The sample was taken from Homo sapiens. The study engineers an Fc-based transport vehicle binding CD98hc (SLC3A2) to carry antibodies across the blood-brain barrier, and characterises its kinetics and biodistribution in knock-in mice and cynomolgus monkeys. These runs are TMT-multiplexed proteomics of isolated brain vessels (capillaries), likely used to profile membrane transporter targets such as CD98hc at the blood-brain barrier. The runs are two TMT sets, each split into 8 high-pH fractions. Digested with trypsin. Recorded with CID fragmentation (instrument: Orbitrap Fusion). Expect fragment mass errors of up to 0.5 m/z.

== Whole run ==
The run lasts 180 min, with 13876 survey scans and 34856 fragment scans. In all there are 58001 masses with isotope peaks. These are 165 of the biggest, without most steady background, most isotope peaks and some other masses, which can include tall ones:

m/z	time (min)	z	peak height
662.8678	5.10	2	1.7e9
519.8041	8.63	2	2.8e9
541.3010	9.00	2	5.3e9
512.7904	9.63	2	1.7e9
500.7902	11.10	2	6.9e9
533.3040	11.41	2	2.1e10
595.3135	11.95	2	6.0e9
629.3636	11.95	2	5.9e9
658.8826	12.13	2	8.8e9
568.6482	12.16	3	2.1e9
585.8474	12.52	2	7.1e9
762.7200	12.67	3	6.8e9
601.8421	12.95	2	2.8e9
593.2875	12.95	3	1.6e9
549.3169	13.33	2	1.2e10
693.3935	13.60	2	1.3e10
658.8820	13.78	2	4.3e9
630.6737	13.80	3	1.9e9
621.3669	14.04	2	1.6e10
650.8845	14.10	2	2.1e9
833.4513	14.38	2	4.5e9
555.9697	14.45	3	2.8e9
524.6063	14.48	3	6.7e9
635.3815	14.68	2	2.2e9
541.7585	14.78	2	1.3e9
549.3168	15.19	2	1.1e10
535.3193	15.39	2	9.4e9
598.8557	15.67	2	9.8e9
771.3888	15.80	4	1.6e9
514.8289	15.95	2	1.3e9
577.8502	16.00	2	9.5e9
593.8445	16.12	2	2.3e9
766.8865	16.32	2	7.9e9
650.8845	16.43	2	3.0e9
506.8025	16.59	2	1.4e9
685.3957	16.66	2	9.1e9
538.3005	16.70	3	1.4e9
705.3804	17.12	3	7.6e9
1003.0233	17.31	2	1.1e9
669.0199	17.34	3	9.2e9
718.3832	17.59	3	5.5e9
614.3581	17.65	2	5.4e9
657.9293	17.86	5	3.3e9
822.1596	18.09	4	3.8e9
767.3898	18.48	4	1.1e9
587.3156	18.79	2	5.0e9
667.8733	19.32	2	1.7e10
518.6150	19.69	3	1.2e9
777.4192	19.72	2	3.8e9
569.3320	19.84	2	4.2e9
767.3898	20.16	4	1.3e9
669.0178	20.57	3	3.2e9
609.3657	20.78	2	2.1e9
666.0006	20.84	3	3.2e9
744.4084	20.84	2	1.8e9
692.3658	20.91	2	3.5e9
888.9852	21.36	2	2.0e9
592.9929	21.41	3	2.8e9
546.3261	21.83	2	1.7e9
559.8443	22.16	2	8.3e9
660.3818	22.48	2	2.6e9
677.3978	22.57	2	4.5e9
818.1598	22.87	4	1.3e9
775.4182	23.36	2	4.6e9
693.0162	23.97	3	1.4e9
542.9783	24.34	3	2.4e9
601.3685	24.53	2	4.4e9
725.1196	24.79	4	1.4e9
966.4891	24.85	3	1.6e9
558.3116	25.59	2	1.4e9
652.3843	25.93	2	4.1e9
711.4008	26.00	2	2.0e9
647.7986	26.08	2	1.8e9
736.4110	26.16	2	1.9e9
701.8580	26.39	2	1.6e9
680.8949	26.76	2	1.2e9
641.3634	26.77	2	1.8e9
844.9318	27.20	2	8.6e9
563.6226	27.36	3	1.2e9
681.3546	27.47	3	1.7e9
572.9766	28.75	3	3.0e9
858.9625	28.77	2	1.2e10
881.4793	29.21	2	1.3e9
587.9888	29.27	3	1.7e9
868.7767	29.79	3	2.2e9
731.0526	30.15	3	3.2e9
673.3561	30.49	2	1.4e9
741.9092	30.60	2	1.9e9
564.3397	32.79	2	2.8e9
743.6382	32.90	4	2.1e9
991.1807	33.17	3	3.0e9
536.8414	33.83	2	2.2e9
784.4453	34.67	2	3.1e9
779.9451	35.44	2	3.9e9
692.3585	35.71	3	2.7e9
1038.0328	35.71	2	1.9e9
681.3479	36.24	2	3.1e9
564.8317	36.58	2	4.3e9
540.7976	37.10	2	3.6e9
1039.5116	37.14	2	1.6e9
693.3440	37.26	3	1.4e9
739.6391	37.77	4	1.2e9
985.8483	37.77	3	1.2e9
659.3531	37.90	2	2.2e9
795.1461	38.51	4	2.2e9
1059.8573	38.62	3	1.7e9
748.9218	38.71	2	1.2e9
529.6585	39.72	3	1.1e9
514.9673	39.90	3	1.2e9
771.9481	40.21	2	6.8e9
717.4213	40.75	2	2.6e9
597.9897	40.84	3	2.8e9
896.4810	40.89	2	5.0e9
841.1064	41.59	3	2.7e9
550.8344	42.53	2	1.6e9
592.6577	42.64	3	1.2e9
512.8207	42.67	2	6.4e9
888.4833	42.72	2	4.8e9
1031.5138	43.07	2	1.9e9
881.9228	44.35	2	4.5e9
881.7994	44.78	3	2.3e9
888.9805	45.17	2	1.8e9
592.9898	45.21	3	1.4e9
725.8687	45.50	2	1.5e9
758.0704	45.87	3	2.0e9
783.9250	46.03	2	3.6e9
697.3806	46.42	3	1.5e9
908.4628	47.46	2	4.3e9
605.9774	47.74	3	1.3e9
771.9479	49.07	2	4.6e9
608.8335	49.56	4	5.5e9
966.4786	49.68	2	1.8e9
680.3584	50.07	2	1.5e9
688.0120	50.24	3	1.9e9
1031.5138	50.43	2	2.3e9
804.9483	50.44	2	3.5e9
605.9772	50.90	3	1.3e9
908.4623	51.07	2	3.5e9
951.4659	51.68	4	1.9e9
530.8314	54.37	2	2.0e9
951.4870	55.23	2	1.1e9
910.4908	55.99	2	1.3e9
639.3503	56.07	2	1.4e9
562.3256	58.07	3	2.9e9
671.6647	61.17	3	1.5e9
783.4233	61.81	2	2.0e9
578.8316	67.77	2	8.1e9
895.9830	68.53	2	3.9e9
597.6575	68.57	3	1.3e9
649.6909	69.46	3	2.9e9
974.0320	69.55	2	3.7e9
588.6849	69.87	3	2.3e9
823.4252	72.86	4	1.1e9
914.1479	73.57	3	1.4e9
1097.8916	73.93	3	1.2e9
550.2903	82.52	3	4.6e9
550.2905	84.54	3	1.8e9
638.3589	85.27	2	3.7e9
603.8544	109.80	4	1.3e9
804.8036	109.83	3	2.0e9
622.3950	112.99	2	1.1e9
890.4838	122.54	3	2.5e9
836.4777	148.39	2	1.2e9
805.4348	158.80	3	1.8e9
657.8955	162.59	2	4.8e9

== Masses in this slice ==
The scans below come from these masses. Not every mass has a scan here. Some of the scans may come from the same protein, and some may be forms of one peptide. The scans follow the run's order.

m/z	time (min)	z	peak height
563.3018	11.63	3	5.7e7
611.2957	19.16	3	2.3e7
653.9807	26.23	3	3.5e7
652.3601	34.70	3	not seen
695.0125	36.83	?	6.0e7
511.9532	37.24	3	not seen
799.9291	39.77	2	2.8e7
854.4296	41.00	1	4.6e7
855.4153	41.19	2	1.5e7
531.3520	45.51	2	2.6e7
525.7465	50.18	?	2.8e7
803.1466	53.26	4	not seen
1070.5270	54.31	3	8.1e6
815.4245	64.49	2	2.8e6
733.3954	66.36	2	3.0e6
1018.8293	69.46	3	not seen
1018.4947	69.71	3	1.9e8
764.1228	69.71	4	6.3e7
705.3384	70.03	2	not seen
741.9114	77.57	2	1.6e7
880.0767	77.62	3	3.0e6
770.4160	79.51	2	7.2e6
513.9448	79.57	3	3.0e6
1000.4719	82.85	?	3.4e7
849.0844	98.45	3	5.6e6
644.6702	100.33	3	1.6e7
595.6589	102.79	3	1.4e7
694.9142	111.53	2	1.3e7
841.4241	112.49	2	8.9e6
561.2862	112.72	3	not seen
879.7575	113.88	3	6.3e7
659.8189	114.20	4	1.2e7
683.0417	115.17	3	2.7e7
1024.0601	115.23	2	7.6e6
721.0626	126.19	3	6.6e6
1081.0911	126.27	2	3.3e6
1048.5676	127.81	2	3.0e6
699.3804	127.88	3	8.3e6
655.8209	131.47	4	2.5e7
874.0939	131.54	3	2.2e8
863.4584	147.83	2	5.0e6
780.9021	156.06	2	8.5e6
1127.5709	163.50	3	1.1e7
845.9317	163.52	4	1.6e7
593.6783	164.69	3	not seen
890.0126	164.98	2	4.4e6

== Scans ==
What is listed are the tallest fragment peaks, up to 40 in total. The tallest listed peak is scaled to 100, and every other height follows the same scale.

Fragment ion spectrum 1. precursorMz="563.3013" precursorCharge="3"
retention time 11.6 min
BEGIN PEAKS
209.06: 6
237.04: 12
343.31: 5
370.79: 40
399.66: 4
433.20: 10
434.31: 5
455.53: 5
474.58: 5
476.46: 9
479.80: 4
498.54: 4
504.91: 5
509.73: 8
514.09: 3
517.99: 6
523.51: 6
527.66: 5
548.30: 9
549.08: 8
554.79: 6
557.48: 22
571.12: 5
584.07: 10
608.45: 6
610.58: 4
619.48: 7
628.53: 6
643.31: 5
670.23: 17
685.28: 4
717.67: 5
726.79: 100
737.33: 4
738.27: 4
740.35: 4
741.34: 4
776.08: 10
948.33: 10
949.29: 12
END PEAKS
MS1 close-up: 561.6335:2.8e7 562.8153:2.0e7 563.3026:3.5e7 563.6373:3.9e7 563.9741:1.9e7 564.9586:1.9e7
Putative IDs:
- HVLTAAHC(+57.02)IHDGK(+229.16) (99%)
Fragment matches: y11(2+) at 726.79; parent-18(3+) at 557.48; y10(2+) at 670.23; b2 at 237.04; y12(2+) at 776.08; y2 at 433.20; y8(2+) at 584.07; y3 at 548.30; b11(2+) at 628.53; a2 at 209.06; y4(2+) at 343.31; y4 at 685.28; y6(2+) at 479.80; y5(2+) at 399.66

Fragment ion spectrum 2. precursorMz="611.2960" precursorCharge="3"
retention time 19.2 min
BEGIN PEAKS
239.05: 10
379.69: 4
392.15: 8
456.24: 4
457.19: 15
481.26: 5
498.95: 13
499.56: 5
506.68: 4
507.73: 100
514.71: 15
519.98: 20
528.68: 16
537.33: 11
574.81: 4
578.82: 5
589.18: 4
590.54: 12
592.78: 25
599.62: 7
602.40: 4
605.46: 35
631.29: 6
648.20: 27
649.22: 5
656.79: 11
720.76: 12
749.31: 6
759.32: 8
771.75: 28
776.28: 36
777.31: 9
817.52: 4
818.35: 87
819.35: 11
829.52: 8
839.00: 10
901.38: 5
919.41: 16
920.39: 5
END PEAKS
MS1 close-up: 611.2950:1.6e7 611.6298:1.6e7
Putative IDs:
- (+229.16)-LLSC(+57.02)DTHQQQGC(+57.02)R (99%)
Fragment matches: y8(2+) at 507.73; b5 at 818.35; y6 at 776.28; parent-18(3+) at 605.46; y5 at 648.20; b8(2+) at 592.78; b7-18(2+) or y4 at 519.98; b6 at 919.41; b7(2+) at 528.68; y7(2+) at 457.19; b10(2+) at 720.76; b9(2+) at 656.79; b5 iso1 at 819.35; y6 iso1 at 777.31; y3 at 392.15; b12(2+) at 829.52; y5-17 at 631.29; b11(2+) at 749.31; y5 iso1 at 649.22; b6-18 at 901.38; b6 iso1 at 920.39; b2 at 456.24

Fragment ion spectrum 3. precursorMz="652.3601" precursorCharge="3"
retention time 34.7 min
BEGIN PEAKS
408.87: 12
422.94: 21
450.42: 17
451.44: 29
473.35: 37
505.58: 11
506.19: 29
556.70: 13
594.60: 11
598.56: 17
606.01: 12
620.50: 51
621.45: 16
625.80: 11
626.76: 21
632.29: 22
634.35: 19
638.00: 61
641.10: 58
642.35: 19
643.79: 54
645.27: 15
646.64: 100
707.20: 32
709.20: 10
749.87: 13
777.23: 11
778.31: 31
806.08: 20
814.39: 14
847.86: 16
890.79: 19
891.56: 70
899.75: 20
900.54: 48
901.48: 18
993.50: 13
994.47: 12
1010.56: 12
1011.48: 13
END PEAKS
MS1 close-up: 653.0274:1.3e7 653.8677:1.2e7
Putative IDs:
- (+229.16)-GGIYSHTPVSLGRPER (99%)
Fragment matches: parent-18(3+) at 646.64; b4 at 620.50; b7(2+) at 473.35; b5 at 707.20; b13(2+) at 778.31; y9(2+) at 506.19; b6(2+) at 422.94; b4 iso1 at 621.45; y7 at 814.39; y13(2+) at 749.87; y10(2+) at 556.70; y9 at 1010.56; b10-18(2+) at 606.01; b15(3+) at 594.60

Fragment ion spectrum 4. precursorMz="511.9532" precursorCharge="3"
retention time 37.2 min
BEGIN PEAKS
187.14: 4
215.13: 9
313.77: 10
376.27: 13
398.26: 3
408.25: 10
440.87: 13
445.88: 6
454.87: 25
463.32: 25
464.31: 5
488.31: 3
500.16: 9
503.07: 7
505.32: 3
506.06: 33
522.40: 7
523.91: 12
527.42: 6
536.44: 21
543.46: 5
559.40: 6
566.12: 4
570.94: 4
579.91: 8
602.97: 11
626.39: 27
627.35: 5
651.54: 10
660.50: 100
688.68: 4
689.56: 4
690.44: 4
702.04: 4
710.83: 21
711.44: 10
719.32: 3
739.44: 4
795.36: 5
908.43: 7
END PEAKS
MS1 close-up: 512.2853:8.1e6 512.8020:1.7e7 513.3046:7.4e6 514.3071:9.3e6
Putative IDs:
- ITDSAGHILYSK(+229.16) (99%)
Fragment matches: y10(2+) at 660.50; parent-18(3+) at 506.06; y3 at 626.39; b9(2+) at 454.87; y2 at 463.32; b10(2+) at 536.44; y11(2+) at 710.83; y1 at 376.27; y10(3+) at 440.87; y7(2+) at 523.91; y9(2+) at 602.97; y3(2+) at 313.77; y10-18(2+) at 651.54; b2 at 215.13; b11(2+) at 579.91; b9 at 908.43; y8(2+) at 559.40; b9-18(2+) at 445.88; y3 iso1 at 627.35; b8 at 795.36; y2 iso1 at 464.31; a2 at 187.14; y11-18(2+) at 702.04; b11-18(2+) at 570.94; y4 at 739.44; b5 at 488.31; b8(2+) at 398.26

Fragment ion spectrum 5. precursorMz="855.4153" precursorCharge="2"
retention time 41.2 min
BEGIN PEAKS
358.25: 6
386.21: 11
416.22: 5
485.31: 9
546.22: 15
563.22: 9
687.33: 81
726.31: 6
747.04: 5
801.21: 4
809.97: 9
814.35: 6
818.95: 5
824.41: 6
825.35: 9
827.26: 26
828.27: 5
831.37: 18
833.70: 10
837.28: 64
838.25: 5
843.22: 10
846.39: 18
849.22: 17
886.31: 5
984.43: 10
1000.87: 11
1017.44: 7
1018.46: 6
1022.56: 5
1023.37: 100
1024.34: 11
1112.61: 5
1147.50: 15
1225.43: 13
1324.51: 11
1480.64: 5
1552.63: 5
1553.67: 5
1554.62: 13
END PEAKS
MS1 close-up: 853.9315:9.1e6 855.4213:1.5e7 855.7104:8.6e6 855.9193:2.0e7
Putative IDs:
- (+229.16)-GVVSDHC(+57.02)YPFSGR (99%)
Fragment matches: y8 at 1023.37; b5 at 687.33; parent-18(2+) at 846.39; b8 at 1147.50; y5-17 at 546.22; y10 at 1225.43; b2 at 386.21; y11 at 1324.51; y8 iso1 at 1024.34; b7 at 984.43; y5 at 563.22; b3 at 485.31; y6 at 726.31; b6 at 824.41; a2 at 358.25; y7 at 886.31

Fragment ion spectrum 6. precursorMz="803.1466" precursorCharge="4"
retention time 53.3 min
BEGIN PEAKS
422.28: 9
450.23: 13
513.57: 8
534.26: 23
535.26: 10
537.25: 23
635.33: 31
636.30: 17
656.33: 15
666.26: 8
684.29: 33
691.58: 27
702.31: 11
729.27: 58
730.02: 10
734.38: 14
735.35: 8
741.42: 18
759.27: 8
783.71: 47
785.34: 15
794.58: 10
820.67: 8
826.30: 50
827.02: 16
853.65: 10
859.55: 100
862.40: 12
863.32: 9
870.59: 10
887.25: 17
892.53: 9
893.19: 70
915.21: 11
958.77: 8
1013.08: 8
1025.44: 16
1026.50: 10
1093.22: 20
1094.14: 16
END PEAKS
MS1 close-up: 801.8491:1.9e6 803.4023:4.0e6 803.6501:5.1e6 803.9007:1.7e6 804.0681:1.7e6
Putative IDs:
- (+229.16)-RQATAHC(+57.02)PNSYVNNNDIYQVTPVYR (90%)
Fragment matches: b17(3+) at 729.27; b19(3+) at 826.30; b18(3+) at 783.71; y11(2+) at 684.29; y5 at 635.33; b16(3+) at 691.58; y4 at 534.26; b17(2+) at 1093.22; y12(2+) at 741.42; y5 iso1 at 636.30; y8 at 1025.44; y6 at 734.38; y7 at 862.40; y8 iso1 at 1026.50; y4 iso1 at 535.26; y6 iso1 at 735.35; y8(2+) at 513.57

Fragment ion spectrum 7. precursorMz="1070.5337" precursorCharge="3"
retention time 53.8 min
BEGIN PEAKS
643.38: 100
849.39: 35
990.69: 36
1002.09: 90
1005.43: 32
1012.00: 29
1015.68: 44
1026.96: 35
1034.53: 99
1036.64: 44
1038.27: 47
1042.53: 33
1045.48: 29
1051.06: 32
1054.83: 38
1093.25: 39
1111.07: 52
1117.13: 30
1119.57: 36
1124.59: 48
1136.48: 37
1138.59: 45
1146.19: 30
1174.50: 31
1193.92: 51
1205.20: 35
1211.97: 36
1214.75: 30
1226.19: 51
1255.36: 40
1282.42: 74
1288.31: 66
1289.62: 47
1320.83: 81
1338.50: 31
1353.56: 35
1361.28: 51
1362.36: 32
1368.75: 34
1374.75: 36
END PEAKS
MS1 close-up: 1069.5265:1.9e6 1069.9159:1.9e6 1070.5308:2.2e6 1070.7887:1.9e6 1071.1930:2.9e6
Putative IDs:
- (+229.16)-RQATAHC(+57.02)PNSYVNNNDIYQVTPVYR (90%)
Fragment matches: b20(2+) at 1288.31; y9 at 1138.59; b16(2+) at 1036.64; b17(2+) at 1093.25; b21(2+) at 1338.50; b18(2+) at 1174.50

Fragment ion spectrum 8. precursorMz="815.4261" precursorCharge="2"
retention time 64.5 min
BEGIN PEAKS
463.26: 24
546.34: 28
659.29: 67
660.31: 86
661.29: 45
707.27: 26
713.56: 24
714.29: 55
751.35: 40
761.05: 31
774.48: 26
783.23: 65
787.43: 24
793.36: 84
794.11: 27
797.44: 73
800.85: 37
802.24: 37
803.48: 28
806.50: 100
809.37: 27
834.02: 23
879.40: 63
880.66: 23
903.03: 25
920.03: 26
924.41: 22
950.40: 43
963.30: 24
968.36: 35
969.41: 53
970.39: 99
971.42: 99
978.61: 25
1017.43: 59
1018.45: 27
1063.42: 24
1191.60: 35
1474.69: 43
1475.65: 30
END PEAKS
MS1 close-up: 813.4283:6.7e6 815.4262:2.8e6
Putative IDs:
- (+229.16)-GGTFTGEALQYTR (70%)
Fragment matches: parent-18(2+) at 806.50; b7 at 879.40; b8 at 950.40; y6 at 751.35; b10 at 1191.60; b9 at 1063.42; y7 at 880.66

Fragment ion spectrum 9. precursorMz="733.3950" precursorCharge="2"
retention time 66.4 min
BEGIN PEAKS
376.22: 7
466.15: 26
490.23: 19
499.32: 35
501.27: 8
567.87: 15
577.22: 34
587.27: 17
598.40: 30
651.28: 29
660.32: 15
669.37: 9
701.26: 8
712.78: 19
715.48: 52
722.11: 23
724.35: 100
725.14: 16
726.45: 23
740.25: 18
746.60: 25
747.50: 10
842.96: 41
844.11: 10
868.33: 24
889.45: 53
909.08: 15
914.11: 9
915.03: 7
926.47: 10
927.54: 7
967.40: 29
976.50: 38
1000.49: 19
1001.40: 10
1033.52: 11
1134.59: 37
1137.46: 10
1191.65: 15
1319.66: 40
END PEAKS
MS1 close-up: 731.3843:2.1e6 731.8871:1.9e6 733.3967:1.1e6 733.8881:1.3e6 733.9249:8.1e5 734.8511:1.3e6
Putative IDs:
- (+229.16)-VAVVQYSGTGQQ (99%)
Fragment matches: parent-18(2+) at 724.35; b6 at 889.45; b11 at 1319.66; b7 at 976.50; b9 at 1134.59; b3 at 499.32; y6 at 577.22; b4 at 598.40; y9 at 967.40; y8 at 868.33; b5 at 726.45; y5 at 490.23; y7 at 740.25; b10 at 1191.65; b8 at 1033.52; y11 at 1137.46

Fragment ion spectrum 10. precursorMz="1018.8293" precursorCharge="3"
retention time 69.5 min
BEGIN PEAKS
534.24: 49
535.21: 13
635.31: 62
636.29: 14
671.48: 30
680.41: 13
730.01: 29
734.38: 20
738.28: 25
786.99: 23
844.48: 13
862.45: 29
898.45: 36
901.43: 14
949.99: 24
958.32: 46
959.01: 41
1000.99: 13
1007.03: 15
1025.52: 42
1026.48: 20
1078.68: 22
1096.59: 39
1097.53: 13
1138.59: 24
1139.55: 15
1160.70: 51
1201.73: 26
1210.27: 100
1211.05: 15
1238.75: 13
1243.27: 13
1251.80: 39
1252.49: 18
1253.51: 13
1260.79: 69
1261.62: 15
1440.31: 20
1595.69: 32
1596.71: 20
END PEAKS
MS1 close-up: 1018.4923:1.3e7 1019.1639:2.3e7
Putative IDs:
- (+229.16)-QATAHC(+57.02)PNSYVNNNDIYQVTPVYR as its M+1 isotope (80%)
Fragment matches: b19(2+) at 1210.27; b20(2+) at 1260.79; y5 at 635.31; b18(2+) at 1160.70; y4 at 534.24; b15(2+) at 958.32; y8 at 1025.52; b20-18(2+) at 1251.80; b17(2+) at 1096.59; b6 at 898.45; y13 at 1595.69; y7 at 862.45; b11(2+) at 730.01; b5 at 738.28; y9 at 1138.59; b12(2+) at 786.99; y18(2+) at 1078.68; b23(2+) at 1440.31; y13 iso1 at 1596.71; y6 at 734.38; y8 iso1 at 1026.48; y9 iso1 at 1139.55; y5 iso1 at 636.29; b10(2+) at 680.41; y4 iso1 at 535.21

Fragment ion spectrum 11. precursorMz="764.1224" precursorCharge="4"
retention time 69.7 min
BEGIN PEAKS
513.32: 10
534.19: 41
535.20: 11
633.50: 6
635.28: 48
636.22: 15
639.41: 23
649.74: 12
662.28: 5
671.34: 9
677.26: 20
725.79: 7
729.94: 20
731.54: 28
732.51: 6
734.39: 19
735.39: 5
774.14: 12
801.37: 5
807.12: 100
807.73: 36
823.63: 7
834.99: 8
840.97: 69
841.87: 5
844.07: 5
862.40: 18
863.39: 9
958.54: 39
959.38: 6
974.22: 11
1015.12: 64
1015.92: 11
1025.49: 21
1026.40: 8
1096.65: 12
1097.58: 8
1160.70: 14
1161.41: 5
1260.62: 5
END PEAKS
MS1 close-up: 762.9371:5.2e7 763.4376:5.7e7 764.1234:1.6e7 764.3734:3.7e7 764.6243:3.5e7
Compared with scan 6, the neutral mass is about 156.10 Da lighter. Recurring here: scan 6's y4, y5, y6, y7 and y8. Shifted by that mass, divided by the ion's charge: scan 6's b17(2+) to 1015.12 (b16(2+) here).
Putative IDs:
- (+229.16)-QATAHC(+57.02)PNSYVNNNDIYQVTPVYR (90%)
Fragment matches: b16(2+) at 1015.12; y5 at 635.28; y4 at 534.19; b15(2+) at 958.54; y8 at 1025.49; b11(2+) at 729.94; y6 at 734.39; y7 at 862.40; y5 iso1 at 636.22; b18(2+) at 1160.70; b17(2+) at 1096.65; y4 iso1 at 535.20; y8(2+) or b3-17 at 513.32; y7 iso1 at 863.39; y8 iso1 at 1026.40; b13-18(2+) at 834.99; b13(2+) at 844.07; y6 iso1 at 735.39; b20(2+) at 1260.62

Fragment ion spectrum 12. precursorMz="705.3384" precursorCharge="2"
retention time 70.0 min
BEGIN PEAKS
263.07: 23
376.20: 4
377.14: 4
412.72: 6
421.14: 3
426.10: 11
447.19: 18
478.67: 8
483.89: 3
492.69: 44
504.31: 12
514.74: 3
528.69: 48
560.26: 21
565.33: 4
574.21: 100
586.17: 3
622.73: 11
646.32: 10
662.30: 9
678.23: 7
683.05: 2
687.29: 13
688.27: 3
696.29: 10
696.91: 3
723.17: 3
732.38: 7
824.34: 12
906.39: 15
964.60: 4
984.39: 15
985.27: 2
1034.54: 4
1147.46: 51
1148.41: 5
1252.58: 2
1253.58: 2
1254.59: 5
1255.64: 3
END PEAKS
Relative to scan 5, the neutral mass is about 300.15 Da lighter. Shared peaks include that scan's b5, b6, b7 and b8. Shifted by that mass: that scan's y5 to 263.07 (y2 here), y6 to 426.10 (y3 here), y7 to 586.17 (y4 here), y8 to 723.17 (y5 here).
Putative IDs:
- (+229.16)-GVVSDHC(+57.02)YPF (98%)
Fragment matches: b8(2+) at 574.21; b8 at 1147.46; b7(2+) at 492.69; y2 at 263.07; b7 at 984.39; b5 at 687.29; b6 at 824.34; b9(2+) at 622.73; y3 at 426.10; parent-18(2+) at 696.29; b6(2+) at 412.72; b8 iso1 at 1148.41; y5 at 723.17; b5 iso1 at 688.27; y4 at 586.17; b7 iso1 at 985.27

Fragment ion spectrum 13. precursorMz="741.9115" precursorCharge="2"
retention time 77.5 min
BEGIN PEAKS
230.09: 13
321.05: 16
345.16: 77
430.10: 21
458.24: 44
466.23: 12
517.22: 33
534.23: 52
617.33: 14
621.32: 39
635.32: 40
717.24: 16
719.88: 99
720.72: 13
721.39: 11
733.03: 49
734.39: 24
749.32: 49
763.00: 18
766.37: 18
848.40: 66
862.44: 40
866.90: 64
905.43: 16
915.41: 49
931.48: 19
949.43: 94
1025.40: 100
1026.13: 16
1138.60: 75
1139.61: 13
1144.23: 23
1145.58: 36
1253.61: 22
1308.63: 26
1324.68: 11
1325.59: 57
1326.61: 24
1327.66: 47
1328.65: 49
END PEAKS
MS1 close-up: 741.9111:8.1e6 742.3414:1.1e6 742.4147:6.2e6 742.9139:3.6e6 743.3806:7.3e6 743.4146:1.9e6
Compared with scan 11, the neutral mass is about 1570.65 Da lighter. The peaks in common include scan 11's y4, y5, y6, y7 and y8.
Putative IDs:
- (+229.16)-DIYQVTPVYR (99%)
Fragment matches: y8 at 1025.40; b6 at 949.43; b1 at 345.16; y9 at 1138.60; b5 at 848.40; y4 at 534.23; parent-18(2+) at 733.03; b4 at 749.32; b2 at 458.24; y7 at 862.44; y5 at 635.32; b3 at 621.32; b8 at 1145.58; y4-17 at 517.22; b9 at 1308.63; y6 at 734.39; a2 at 430.10; b6-18 at 931.48; y2-17 at 321.05; y5-18 at 617.33; y9 iso1 at 1139.61; a4 at 721.39

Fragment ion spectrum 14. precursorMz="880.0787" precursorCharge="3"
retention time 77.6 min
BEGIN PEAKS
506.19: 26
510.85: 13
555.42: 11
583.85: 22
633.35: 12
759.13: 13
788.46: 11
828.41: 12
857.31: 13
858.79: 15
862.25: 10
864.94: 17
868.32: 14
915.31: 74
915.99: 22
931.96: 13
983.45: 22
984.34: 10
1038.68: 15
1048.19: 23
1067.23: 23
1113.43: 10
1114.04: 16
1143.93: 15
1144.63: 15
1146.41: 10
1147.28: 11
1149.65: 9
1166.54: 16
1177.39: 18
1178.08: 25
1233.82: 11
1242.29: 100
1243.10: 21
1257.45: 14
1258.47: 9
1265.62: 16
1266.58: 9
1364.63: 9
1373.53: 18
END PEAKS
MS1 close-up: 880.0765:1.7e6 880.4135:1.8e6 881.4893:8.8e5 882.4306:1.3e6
Putative IDs:
- (+229.16)-FEPGQSYAGVVQYSHSQMQEH (99%)
Fragment matches: b20(2+) at 1242.29; b2 at 506.19; y19(2+) at 1067.23; b17(2+) at 1048.19; y8 at 983.45; y11 at 1373.53; b9 at 1166.54; b10 at 1265.62; b7 at 1038.68; y6 at 759.13; b10(2+) at 633.35; b13(2+) at 828.41; b5 at 788.46; y8 iso1 at 984.34; b18(2+) at 1113.43; y9 at 1146.41; b11 at 1364.63; b10 iso1 at 1266.58

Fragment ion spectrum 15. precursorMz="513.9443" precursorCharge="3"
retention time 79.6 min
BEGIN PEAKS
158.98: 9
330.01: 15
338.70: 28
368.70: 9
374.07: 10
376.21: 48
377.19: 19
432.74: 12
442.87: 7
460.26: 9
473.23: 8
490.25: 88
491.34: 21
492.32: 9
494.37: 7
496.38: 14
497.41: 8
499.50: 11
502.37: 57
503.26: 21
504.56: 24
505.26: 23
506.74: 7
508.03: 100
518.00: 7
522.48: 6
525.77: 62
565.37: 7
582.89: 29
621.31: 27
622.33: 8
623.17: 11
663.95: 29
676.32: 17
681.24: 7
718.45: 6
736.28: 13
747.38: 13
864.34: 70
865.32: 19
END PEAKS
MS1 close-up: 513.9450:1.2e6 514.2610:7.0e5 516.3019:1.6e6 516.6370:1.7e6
Putative IDs:
- (+229.16)-DYIDQWNK(+229.16) (99%)
Fragment matches: parent-18(3+) at 508.03; y2 at 490.25; b5 at 864.34; b6(2+) at 525.77; y1 at 376.21; b7(2+) at 582.89; y3(2+) at 338.70; b3 at 621.31; y2 iso1 at 491.34; b5 iso1 at 865.32; y3 at 676.32; b4 at 736.28; b5(2+) at 432.74; y5(2+) at 460.26; immonium W at 158.98; b4(2+) at 368.70; y2-17 at 473.23; b3 iso1 at 622.33

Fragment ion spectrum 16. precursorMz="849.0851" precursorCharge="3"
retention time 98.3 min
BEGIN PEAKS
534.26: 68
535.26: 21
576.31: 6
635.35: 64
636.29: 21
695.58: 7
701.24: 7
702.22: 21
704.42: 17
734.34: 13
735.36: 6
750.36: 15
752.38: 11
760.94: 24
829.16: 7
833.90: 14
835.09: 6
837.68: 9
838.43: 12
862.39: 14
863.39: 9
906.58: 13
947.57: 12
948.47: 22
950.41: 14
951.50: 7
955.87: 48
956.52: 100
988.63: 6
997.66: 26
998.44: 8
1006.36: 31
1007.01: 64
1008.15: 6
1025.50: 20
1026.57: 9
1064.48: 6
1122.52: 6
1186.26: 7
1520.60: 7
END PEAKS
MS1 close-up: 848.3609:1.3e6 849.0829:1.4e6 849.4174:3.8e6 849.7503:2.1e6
Compared with scan 11, the neutral mass is about 508.23 Da lighter. The peaks in common include that scan's y4, y5, y6, y7 and y8. Shifted by that mass, divided by the ion's charge: that scan's b15(2+) to 704.42 (b10(2+) here), b16(2+) to 760.94 (b11(2+) here), b18(2+) to 906.58 (b13(2+) here), b20(2+) to 1006.36 (b15(2+) here).
Putative IDs:
- (+229.16)-C(+57.02)PNSYVNNNDIYQVTPVYR (90%)
Fragment matches: y4 at 534.26; y5 at 635.35; b14(2+) at 955.87; b15(2+) at 1006.36; b15-18(2+) at 997.66; b11(2+) at 760.94; y5 iso1 at 636.29; y4 iso1 at 535.26; y8 at 1025.50; b10(2+) at 704.42; b6 at 950.41; y7 at 862.39; y6 at 734.34; b13(2+) at 906.58; y8 iso1 at 1026.57; y7 iso1 at 863.39; b6 iso1 at 951.50; b11 at 1520.60; b18(2+) at 1186.26; b7 at 1064.48; y6 iso1 at 735.36

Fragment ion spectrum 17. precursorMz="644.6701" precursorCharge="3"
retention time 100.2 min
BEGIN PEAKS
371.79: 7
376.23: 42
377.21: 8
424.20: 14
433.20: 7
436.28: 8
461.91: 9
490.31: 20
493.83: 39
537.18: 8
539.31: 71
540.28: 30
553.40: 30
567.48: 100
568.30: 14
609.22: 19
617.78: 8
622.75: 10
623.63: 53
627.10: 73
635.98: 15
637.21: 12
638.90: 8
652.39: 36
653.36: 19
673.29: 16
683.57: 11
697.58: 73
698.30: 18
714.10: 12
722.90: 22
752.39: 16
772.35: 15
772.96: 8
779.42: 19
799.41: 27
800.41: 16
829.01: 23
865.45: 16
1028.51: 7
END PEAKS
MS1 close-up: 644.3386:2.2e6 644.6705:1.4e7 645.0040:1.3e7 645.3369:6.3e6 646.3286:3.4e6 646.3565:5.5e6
Putative IDs:
- (+229.16)-M(+15.99)EVHEDFFLYK(+229.16) (99%)
Fragment matches: b7(2+) at 567.48; b9(2+) at 697.58; y2 at 539.31; y1 at 376.23; b6(2+) at 493.83; y3 at 652.39; y2 iso1 at 540.28; y4 at 799.41; y3 iso1 at 653.36; y4 iso1 at 800.41; y9(2+) at 714.10; b5(2+) at 436.28; parent-18(3+) at 638.90; b4(2+) at 371.79

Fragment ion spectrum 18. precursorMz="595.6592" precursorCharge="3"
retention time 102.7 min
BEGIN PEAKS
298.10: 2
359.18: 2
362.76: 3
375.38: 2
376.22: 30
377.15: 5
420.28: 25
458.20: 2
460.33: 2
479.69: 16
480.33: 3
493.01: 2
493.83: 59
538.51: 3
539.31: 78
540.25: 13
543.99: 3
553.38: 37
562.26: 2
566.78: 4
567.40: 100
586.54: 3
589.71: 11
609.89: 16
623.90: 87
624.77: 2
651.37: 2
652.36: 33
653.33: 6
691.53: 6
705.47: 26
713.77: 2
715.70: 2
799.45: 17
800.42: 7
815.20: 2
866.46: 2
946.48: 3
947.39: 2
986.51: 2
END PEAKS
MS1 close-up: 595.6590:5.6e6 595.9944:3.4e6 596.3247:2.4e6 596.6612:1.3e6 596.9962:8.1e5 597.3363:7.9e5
Compared with scan 17, this peptide measures about 147.03 Da lighter. Recurring here: scan 17's y1, y2, y3 and y4. Shifted by that mass, divided by the ion's charge: scan 17's b5(2+) to 362.76 (b4(2+) here), b6(2+) to 420.28 (b5(2+) here), b7(2+) to 493.83 (b6(2+) here), b9(2+) to 623.90 (b8(2+) here).
Putative IDs:
- (+229.16)-EVHEDFFLYK(+229.16) (99%)
Fragment matches: b7(2+) at 567.40; b8(2+) at 623.90; y2 at 539.31; b6(2+) at 493.83; y3 at 652.36; y1 at 376.22; b9(2+) at 705.47; b5(2+) at 420.28; y4 at 799.45; y2 iso1 at 540.25; parent-18(3+) at 589.71; y4 iso1 at 800.42; y3 iso1 at 653.33; y1 iso1 at 377.15; y5 at 946.48; b4(2+) at 362.76; y5 iso1 at 947.39; b2 at 458.20; b1 at 359.18; b6 at 986.51

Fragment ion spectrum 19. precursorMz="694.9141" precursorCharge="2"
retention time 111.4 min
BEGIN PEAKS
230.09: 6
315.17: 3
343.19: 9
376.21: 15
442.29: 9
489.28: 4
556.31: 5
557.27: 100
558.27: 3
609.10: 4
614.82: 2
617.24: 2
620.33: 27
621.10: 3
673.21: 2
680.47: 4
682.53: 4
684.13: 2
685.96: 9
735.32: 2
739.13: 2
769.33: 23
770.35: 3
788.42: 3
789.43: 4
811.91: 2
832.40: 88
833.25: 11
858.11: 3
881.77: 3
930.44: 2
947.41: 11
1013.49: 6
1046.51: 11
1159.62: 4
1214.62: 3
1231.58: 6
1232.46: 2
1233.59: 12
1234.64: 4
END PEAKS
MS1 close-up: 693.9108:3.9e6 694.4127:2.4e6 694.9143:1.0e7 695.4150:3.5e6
Putative IDs:
- (+229.16)-LVDPDMIK(+229.16) (99%)
Fragment matches: b3 at 557.27; y5 at 832.40; y3 at 620.33; b5 at 769.33; y1 at 376.21; y7 at 1046.51; y5 iso1 at 833.25; y6 at 947.41; b1 at 343.19; b2 at 442.29; parent-18(2+) at 685.96; b7 at 1013.49; y2 at 489.28; b5 iso1 at 770.35; a1 at 315.17; b3 iso1 at 558.27; y4 at 735.32; y6-17 at 930.44

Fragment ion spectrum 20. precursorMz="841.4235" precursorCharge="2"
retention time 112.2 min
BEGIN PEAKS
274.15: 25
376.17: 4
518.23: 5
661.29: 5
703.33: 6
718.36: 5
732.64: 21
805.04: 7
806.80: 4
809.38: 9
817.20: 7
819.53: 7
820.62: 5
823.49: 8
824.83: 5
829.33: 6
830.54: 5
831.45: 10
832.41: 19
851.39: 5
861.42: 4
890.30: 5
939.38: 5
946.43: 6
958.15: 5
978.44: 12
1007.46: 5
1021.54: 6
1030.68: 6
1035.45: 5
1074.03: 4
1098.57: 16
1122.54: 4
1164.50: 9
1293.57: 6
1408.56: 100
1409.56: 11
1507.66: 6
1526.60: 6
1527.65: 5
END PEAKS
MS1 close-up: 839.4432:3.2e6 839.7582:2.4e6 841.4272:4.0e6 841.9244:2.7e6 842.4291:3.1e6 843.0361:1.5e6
Putative IDs:
- (+229.16)-GC(+57.02)LTGLFGEEDVR (99%)
Fragment matches: b11 at 1408.56; y2 at 274.15; parent-18(2+) at 832.41; b7 at 978.44; b11 iso1 at 1409.56; b6 at 831.45; b9 at 1164.50; b12 at 1507.66; y9 at 1021.54; b10 at 1293.57; y8-18 at 946.43; b5 at 718.36; a8 at 1007.46; y4 at 518.23; b4 at 661.29; b8 at 1035.45; y7 at 851.39; y10 at 1122.54

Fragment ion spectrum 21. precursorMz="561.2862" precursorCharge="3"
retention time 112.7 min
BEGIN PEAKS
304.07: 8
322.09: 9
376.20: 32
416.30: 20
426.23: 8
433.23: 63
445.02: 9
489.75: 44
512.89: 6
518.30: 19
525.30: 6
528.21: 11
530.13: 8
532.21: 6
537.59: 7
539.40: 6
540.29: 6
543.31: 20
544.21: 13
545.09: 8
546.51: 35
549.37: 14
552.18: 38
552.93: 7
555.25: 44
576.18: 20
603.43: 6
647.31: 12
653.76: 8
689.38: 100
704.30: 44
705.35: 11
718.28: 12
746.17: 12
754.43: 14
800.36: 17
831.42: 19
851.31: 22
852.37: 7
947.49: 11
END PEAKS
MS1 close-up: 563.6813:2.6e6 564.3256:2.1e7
The same neutral mass as scan 20, at another charge. The peaks in common include scan 20's b5, b6 and y7.
Putative IDs:
- (+229.16)-GC(+57.02)LTGLFGEEDVR (90%)
Fragment matches: y12-18(2+) at 689.38; parent-18(3+) at 555.25; b7(2+) at 489.75; y6 at 704.30; y7 at 851.31; b6(2+) at 416.30; b6 at 831.42; y4 or b8(2+) at 518.30; b12(2+) at 754.43; b5 at 718.28; y5 at 647.31; y6 iso1 at 705.35; y7(2+) at 426.23; y7 iso1 at 852.37; y10-18(2+) at 552.93; a3 at 532.21

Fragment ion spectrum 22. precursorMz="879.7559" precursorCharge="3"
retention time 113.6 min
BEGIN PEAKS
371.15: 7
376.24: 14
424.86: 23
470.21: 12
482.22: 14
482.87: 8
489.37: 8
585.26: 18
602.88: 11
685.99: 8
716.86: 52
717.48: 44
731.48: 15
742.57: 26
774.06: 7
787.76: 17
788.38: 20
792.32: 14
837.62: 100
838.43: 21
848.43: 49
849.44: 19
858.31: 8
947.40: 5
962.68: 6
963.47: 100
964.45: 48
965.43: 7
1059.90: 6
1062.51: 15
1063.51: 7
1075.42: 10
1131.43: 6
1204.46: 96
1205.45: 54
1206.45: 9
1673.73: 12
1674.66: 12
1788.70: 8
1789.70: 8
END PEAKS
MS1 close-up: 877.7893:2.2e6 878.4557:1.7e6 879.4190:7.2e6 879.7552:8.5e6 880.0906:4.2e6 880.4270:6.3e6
Putative IDs:
- (+229.16)-QWQC(+57.02)DQEPC(+57.02)LVDPDM(+15.99)IK(+229.16) as its M+1 isotope (90%)
Fragment matches: y6 at 963.47; b11(2+) at 837.62; b7 at 1204.46; b7 iso1 at 1205.45; y10(2+) at 716.86; y5 at 848.43; y6 iso1 at 964.45; y5(2+) at 424.86; y5 iso1 at 849.44; b10(2+) at 787.76; y7 at 1062.51; b9(2+) at 731.48; y6(2+) at 482.22; y1 at 376.24; b11 iso1 at 1674.66; b11 at 1673.73; b7(2+) at 602.88; b6 at 1075.42; b12 iso1 at 1789.70; y2 at 489.37; b12 at 1788.70; y7 iso1 at 1063.51; b5 at 947.40

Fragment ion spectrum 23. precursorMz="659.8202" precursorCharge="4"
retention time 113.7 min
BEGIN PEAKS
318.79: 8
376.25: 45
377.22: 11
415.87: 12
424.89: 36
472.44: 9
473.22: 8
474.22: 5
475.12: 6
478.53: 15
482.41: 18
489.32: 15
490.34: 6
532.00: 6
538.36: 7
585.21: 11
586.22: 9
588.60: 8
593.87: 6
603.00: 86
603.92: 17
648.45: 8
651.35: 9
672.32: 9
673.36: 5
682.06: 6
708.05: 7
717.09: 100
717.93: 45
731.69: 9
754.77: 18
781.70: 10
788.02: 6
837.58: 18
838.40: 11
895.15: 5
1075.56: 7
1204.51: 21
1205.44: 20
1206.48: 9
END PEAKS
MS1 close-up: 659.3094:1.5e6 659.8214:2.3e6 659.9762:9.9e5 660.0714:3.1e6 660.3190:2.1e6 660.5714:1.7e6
Putative IDs:
- (+229.16)-QWQC(+57.02)DQEPC(+57.02)LVDPDM(+15.99)IK(+229.16) (99%)
Fragment matches: y10(2+) at 717.09; b7(2+) at 603.00; y1 at 376.25; y5(2+) at 424.89; b7 at 1204.51; b7 iso1 at 1205.44; y6(2+) at 482.41; b11(2+) at 837.58; y2 at 489.32; y1 iso1 at 377.22; y11(2+) at 781.70; b9(2+) at 731.69; b8(2+) at 651.35; b3 at 672.32; y8(2+) at 588.60; y3(2+) at 318.79; b6 at 1075.56; b6(2+) at 538.36; y10-18(2+) at 708.05; b10(2+) at 788.02; y7(2+) at 532.00; y2 iso1 at 490.34; b12(2+) at 895.15

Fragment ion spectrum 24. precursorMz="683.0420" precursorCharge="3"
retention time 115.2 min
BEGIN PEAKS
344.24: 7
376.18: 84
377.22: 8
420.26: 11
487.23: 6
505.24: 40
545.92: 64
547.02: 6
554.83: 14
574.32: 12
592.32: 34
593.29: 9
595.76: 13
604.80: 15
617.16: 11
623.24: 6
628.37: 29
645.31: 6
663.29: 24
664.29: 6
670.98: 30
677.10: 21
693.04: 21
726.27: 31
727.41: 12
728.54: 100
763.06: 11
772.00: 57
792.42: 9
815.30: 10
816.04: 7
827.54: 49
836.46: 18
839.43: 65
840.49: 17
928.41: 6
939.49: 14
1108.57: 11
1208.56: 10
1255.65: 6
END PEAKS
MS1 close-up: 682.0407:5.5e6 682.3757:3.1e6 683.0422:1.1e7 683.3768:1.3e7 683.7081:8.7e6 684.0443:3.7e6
Putative IDs:
- (+229.16)-NPGEVLPTAFEASEK(+229.16) (99%)
Fragment matches: b12(2+) at 728.54; y1 at 376.18; b6 at 839.43; b9-18(2+) at 545.92; b13(2+) at 772.00; b14-18(2+) at 827.54; y2 at 505.24; y3 at 592.32; b5 at 726.27; b10(2+) at 628.37; y4 at 663.29; b11(2+) at 693.04; parent-18(3+) at 677.10; b14(2+) at 836.46; b6 iso1 at 840.49; y9(2+) at 604.80; y6 at 939.49; b9(2+) at 554.83; y9-18(2+) at 595.76; b5 iso1 at 727.41; y3-18 at 574.32; b6(2+) at 420.26; b13-18(2+) at 763.06; b9 at 1108.57; y9 at 1208.56; y5 at 792.42; y3 iso1 at 593.29; y1 iso1 at 377.22; b1 at 344.24; b10 at 1255.65; y4-18 at 645.31; y4 iso1 at 664.29; y2-18 at 487.23

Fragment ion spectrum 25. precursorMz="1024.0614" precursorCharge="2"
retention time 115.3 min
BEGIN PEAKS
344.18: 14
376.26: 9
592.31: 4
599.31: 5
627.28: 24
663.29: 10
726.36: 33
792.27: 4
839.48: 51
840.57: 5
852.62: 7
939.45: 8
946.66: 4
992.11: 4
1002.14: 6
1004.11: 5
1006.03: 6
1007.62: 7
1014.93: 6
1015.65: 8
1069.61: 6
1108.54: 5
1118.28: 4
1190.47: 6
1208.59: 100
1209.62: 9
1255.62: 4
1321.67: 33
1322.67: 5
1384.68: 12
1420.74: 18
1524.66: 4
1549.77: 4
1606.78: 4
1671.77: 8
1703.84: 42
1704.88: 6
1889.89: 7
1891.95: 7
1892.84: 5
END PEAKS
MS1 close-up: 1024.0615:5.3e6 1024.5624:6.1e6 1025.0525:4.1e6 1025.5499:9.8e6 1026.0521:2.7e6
The same neutral mass as scan 24, in a different charge state and at about the same time. Shared peaks include that scan's b9, b10, y1, y3, y4, y5, y6 and y9.
Putative IDs:
- (+229.16)-NPGEVLPTAFEASEK(+229.16) (99%)
Fragment matches: y9 at 1208.59; b6 at 839.48; y14 at 1703.84; b5 at 726.36; y10 at 1321.67; b4 at 627.28; y11 at 1420.74; b1 at 344.18; b11 at 1384.68; y4 at 663.29; y9 iso1 at 1209.62; y1 at 376.26; y6 at 939.45; b14 at 1671.77; y14(2+) at 852.62; y9-18 at 1190.47; parent-18(2+) at 1014.93; y14 iso1 at 1704.88; b9 at 1108.54; b6 iso1 at 840.57; a4 at 599.31; y10 iso1 at 1322.67; y3 at 592.31; b13-18 at 1524.66; y13 at 1606.78; y12 at 1549.77; y5 at 792.27; b10 at 1255.62

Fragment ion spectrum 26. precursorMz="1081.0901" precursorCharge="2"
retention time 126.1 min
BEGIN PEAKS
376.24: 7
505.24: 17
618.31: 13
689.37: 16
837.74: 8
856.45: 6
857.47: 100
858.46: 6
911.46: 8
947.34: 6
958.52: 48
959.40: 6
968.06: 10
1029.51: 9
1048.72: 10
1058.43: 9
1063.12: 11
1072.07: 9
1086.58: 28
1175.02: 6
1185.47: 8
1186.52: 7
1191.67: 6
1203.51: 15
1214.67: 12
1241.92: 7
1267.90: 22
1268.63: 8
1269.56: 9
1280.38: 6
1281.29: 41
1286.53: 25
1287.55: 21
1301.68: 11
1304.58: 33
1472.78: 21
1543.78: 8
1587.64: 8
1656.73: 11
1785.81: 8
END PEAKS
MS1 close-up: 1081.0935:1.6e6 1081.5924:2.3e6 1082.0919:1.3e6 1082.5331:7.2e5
Putative IDs:
- LLLFSDGNSQGATPAAIEK(+229.16) (99%)
Fragment matches: y6 at 857.47; y7 at 958.52; b13 at 1304.58; y9 at 1086.58; b13-18 at 1286.53; y13 at 1472.78; y2 at 505.24; b6 or y4 at 689.37; b12 at 1203.51; y3 at 618.31; y10 at 1214.67; y11 at 1301.68; b17 or y15-18 at 1656.73; y17(2+) at 968.06; parent-18(2+) at 1072.07; b10-17 at 1058.43; y8 at 1029.51; y15(2+) at 837.74; y14 at 1587.64; b16 at 1543.78; b18 at 1785.81; b12-18 at 1185.47; y16(2+) at 911.46; y1 at 376.24; y7 iso1 at 959.40; y6 iso1 at 858.46; b9 at 947.34

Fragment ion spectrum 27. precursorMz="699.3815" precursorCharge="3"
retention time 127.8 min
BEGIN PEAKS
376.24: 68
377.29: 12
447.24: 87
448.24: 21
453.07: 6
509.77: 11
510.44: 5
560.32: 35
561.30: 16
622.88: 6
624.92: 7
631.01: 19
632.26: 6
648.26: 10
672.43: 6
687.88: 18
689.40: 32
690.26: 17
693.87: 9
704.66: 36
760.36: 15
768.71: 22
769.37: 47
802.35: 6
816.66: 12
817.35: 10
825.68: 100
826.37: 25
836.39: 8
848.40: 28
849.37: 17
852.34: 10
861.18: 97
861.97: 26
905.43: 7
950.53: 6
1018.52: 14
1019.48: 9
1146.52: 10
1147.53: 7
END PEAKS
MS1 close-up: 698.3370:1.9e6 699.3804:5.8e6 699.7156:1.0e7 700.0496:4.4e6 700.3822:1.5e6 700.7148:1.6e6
Putative IDs:
- (+229.16)-DSSESIGLQNFEIAK(+229.16) (99%)
Fragment matches: b13(2+) at 825.68; b14(2+) at 861.18; y2 at 447.24; y1 at 376.24; b12(2+) at 769.37; b11(2+) at 704.66; y3 at 560.32; y4 at 689.40; b6 at 848.40; y2 iso1 at 448.24; b10(2+) at 631.01; y4 iso1 at 690.26; b6 iso1 at 849.37; y3 iso1 at 561.30; b12-18(2+) or b12-17(2+) at 760.36; b8 at 1018.52; y1 iso1 at 377.29; b13-18(2+) at 816.66; b8(2+) at 509.77; b4 at 648.26; b9 at 1146.52; b8 iso1 at 1019.48; y5 at 836.39; b9 iso1 at 1147.53; b7 at 905.43; y9(2+) at 624.92; y6 at 950.53; b7(2+) at 453.07

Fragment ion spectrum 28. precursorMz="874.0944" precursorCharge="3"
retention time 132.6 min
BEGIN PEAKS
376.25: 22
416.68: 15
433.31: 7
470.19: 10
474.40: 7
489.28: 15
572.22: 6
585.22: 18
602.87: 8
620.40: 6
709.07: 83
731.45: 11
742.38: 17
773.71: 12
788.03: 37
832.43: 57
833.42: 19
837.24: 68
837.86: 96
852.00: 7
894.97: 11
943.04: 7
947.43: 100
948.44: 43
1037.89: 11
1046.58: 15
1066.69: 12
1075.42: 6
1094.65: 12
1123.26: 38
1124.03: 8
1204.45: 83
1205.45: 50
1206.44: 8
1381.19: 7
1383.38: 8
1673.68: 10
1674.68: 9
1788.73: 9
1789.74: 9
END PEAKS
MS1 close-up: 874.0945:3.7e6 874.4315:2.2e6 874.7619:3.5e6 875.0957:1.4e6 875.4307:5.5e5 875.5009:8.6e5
Relative to scan 23, this peptide measures about 15.99 Da lighter. Recurring here: that scan's b6, b7, b7(2+), b9(2+), b10(2+), y1 and y2. Moved by the same mass, divided by the ion's charge: that scan's y10(2+) to 709.07, y11(2+) to 773.71.
Putative IDs:
- (+229.16)-QWQC(+57.02)DQEPC(+57.02)LVDPDMIK(+229.16) (99%)
Fragment matches: y6 at 947.43; b7 at 1204.45; y10(2+) at 709.07; b11(2+) or y12(2+) at 837.24; y5 at 832.43; b7 iso1 at 1205.45; y6 iso1 at 948.44; b16(2+) at 1123.26; b10(2+) at 788.03; y1 at 376.25; y5 iso1 at 833.42; y5(2+) or b4(2+) at 416.68; y7 at 1046.58; y2 at 489.28; y11(2+) at 773.71; b15(2+) at 1066.69; b9(2+) at 731.45; b12(2+) or y13(2+) at 894.97; b11 at 1673.68; b11 iso1 at 1674.68; b12 or y13 at 1788.73; b7(2+) at 602.87; b6 at 1075.42; y3 at 620.40; y8-17(2+) at 572.22

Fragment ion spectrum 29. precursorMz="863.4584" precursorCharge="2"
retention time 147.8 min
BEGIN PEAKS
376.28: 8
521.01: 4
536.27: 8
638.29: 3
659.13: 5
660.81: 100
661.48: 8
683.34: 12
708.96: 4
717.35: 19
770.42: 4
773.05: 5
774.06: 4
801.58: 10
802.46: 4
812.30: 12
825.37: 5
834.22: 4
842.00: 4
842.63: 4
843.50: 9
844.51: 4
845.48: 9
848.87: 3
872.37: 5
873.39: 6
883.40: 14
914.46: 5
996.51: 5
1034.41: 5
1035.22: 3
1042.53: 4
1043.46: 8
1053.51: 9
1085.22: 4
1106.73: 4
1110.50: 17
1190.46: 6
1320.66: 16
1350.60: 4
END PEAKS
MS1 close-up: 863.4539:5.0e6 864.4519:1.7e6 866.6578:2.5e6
Putative IDs:
- EYLPIGGLAEFC(+57.02)K(+229.16) (99%)
Fragment matches: y10(2+) at 660.81; y11(2+) at 717.35; y8 at 1110.50; y10 at 1320.66; y5 at 883.40; y4 at 812.30; y3 at 683.34; b8 at 843.50; y7 at 1053.51; y1 at 376.28; b10 at 1043.46; y2 at 536.27; b11 at 1190.46; b9 at 914.46; y6 at 996.51; b8-18 at 825.37; b8 iso1 at 844.51; b12 at 1350.60

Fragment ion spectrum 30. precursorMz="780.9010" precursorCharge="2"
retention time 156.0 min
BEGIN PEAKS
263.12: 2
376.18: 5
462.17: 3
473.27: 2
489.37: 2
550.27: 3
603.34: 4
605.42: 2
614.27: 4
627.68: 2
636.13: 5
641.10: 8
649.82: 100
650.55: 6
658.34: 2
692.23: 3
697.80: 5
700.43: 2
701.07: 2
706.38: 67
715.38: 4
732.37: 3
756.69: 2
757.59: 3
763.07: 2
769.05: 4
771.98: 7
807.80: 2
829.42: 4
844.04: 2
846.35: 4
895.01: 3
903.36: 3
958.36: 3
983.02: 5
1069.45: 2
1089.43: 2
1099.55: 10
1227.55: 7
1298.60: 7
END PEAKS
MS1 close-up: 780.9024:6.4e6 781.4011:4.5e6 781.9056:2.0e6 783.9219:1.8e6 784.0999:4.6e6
Putative IDs:
- (+229.16)-ELMENGPVQALM (99%)
Fragment matches: b8 at 1099.55; b10 at 1298.60; b9 at 1227.55; parent-18(2+) at 771.98; b3 at 603.34; y7 at 715.38; b5 at 846.35; y4 at 462.17; b6 at 903.36; b4 at 732.37; y9 at 958.36; y10 at 1089.43; y6 at 658.34; y2 at 263.12

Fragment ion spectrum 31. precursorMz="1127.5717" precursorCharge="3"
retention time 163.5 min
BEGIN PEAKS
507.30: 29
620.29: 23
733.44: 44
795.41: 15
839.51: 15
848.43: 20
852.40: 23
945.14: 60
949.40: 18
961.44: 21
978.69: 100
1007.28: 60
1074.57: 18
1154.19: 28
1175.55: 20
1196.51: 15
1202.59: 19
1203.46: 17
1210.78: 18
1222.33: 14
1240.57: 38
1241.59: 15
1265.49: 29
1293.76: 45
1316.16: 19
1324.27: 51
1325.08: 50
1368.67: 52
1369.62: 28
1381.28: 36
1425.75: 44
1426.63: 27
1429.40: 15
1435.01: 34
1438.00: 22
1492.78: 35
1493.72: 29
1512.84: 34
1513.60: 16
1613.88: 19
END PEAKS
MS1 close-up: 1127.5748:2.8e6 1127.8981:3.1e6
Putative IDs:
- (+229.16)-GPEGPQGPPGHQGPPGPDEC(+57.02)EILDIIMK(+229.16) (99%)
Fragment matches: y15(2+) at 978.69; b18(2+) at 945.14; y16(2+) at 1007.28; b12 at 1368.67; y22(2+) at 1293.76; y4 at 733.44; b13 at 1425.75; b11 at 1240.57; b25(2+) at 1381.28; y10 at 1492.78; y25(2+) at 1435.01; y10 iso1 at 1493.72; y2 at 507.30; y21(2+) at 1265.49; b21(2+) at 1154.19; b12 iso1 at 1369.62; b13 iso1 at 1426.63; y3 at 620.29; b7 at 852.40; b26(2+) at 1438.00; y6 at 961.44; y5 at 848.43; b22(2+) at 1210.78; b8 at 949.40; y7 at 1074.57; b6 at 795.41; b11 iso1 at 1241.59

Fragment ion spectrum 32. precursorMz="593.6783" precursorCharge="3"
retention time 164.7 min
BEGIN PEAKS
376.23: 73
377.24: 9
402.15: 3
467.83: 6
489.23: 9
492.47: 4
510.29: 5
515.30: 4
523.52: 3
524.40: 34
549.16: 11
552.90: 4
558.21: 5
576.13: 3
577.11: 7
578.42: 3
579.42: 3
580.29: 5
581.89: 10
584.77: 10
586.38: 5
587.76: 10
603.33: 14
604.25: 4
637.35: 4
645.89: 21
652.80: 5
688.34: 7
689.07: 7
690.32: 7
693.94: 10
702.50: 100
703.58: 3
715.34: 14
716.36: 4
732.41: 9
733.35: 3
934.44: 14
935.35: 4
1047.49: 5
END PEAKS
Putative IDs:
- HVLNLLDEIENIK(+229.16) (99%)
Fragment matches: b12(2+) at 702.50; y1 at 376.23; b9(2+) at 524.40; b11(2+) at 645.89; y3 at 603.33; b8 at 934.44; y10(2+) or y4-17 at 715.34; parent-18(3+) at 587.76; y2 at 489.23; y4 at 732.41; y1 iso1 at 377.24; b8(2+) at 467.83; b9 at 1047.49; y3-17 at 586.38; y3 iso1 at 604.25; b9-18(2+) at 515.30; b8 iso1 at 935.35; y4 iso1 at 733.35

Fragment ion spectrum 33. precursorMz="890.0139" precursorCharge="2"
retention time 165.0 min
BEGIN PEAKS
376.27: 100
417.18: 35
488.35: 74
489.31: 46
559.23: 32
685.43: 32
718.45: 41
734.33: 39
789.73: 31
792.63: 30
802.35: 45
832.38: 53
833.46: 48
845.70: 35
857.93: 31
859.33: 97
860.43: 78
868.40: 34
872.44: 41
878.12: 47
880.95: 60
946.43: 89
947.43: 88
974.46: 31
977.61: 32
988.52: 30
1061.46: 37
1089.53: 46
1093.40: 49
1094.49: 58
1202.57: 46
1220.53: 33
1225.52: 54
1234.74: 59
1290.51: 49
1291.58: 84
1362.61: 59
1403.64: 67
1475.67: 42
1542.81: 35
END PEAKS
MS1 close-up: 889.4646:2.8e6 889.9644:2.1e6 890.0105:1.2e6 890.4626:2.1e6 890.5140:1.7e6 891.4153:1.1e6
Putative IDs:
- HVLNLLDEIENIK(+229.16) (99%)
Fragment matches: y1 at 376.27; b12 at 1403.64; parent-18(2+) at 880.95; b11 at 1290.51; y2 at 489.31; y8 at 1202.57; y7 at 1089.53; y11 at 1542.81; b5-18 at 559.23; y6 at 974.46

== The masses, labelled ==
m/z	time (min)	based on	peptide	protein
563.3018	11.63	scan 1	HVLTAAHC(+57.02)IHDGK(+229.16)	PRSS23
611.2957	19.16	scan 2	(+229.16)-LLSC(+57.02)DTHQQQGC(+57.02)R	TINAGL1
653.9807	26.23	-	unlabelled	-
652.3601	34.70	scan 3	(+229.16)-GGIYSHTPVSLGRPER	TINAGL1
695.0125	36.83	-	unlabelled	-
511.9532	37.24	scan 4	ITDSAGHILYSK(+229.16)	TMED10
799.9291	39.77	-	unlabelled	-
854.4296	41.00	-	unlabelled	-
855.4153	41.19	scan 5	(+229.16)-GVVSDHC(+57.02)YPFSGR	TINAGL1
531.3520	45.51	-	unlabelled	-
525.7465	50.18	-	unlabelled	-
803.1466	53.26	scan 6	(+229.16)-RQATAHC(+57.02)PNSYVNNNDIYQVTPVYR	TINAGL1
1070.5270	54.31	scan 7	(+229.16)-RQATAHC(+57.02)PNSYVNNNDIYQVTPVYR	TINAGL1
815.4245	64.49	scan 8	(+229.16)-GGTFTGEALQYTR (uncertain)	COL6A1, if the peptide is right
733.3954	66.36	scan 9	(+229.16)-VAVVQYSGTGQQ	COL6A1
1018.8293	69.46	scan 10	(+229.16)-QATAHC(+57.02)PNSYVNNNDIYQVTPVYR as its M+1 isotope (uncertain)	TINAGL1, if the peptide is right
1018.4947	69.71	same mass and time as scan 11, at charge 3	(+229.16)-QATAHC(+57.02)PNSYVNNNDIYQVTPVYR	TINAGL1
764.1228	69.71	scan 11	(+229.16)-QATAHC(+57.02)PNSYVNNNDIYQVTPVYR	TINAGL1
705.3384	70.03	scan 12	(+229.16)-GVVSDHC(+57.02)YPF	TINAGL1
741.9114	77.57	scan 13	(+229.16)-DIYQVTPVYR	TINAGL1
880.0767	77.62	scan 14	(+229.16)-FEPGQSYAGVVQYSHSQMQEH	COL6A1
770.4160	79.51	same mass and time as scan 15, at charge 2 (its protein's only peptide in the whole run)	(+229.16)-DYIDQWNK(+229.16)	MAPK8 (or a close relative) (rests on one peptide)
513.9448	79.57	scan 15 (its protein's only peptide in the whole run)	(+229.16)-DYIDQWNK(+229.16)	MAPK8 (or a close relative) (rests on one peptide)
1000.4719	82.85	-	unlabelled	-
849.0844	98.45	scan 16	(+229.16)-C(+57.02)PNSYVNNNDIYQVTPVYR	TINAGL1
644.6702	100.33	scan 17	(+229.16)-M(+15.99)EVHEDFFLYK(+229.16)	TINAGL1
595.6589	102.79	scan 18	(+229.16)-EVHEDFFLYK(+229.16)	TINAGL1
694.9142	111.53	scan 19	(+229.16)-LVDPDMIK(+229.16)	TINAGL1
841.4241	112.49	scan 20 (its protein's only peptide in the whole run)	(+229.16)-GC(+57.02)LTGLFGEEDVR	IL17D (rests on one peptide)
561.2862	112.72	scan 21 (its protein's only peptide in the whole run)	(+229.16)-GC(+57.02)LTGLFGEEDVR	IL17D (rests on one peptide)
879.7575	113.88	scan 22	(+229.16)-QWQC(+57.02)DQEPC(+57.02)LVDPDM(+15.99)IK(+229.16) as its M+1 isotope	TINAGL1
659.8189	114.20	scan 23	(+229.16)-QWQC(+57.02)DQEPC(+57.02)LVDPDM(+15.99)IK(+229.16)	TINAGL1
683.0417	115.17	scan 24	(+229.16)-NPGEVLPTAFEASEK(+229.16)	TINAGL1
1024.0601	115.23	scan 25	(+229.16)-NPGEVLPTAFEASEK(+229.16)	TINAGL1
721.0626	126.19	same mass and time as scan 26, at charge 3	LLLFSDGNSQGATPAAIEK(+229.16)	COL6A1
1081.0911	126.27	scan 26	LLLFSDGNSQGATPAAIEK(+229.16)	COL6A1
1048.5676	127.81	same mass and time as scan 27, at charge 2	(+229.16)-DSSESIGLQNFEIAK(+229.16)	COL6A1
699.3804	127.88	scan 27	(+229.16)-DSSESIGLQNFEIAK(+229.16)	COL6A1
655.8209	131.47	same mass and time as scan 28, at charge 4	(+229.16)-QWQC(+57.02)DQEPC(+57.02)LVDPDMIK(+229.16)	TINAGL1
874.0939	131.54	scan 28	(+229.16)-QWQC(+57.02)DQEPC(+57.02)LVDPDMIK(+229.16)	TINAGL1
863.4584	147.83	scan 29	EYLPIGGLAEFC(+57.02)K(+229.16)	GOT2
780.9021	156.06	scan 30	(+229.16)-ELMENGPVQALM	TINAGL1
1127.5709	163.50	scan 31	(+229.16)-GPEGPQGPPGHQGPPGPDEC(+57.02)EILDIIMK(+229.16)	COL6A1
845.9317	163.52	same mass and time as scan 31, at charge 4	(+229.16)-GPEGPQGPPGHQGPPGPDEC(+57.02)EILDIIMK(+229.16)	COL6A1
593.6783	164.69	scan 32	HVLNLLDEIENIK(+229.16)	EXOC4
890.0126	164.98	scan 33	HVLNLLDEIENIK(+229.16)	EXOC4

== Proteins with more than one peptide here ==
- Scans 2, 3, 5, 6, 7, 11, 12, 13, 16, 17, 18, 19, 22, 23, 24, 25, 28 and 30: 14 peptides of Tubulointerstitial nephritis antigen-like (TINAGL1, Q9GZM7). These scans cover residues 132-148, 198-212, 259-271, 286-298, 321-345 and 356-393 of its 467 residues. Scan 10 may belong here too.
- Scans 9, 14, 26, 27 and 31: 5 peptides of Collagen alpha-1(VI) chain (COL6A1, P12109). These scans cover residues 575-602, 621-635, 653-673, 873-884 and 939-957 of its 1028 residues. Scan 8 may belong here too.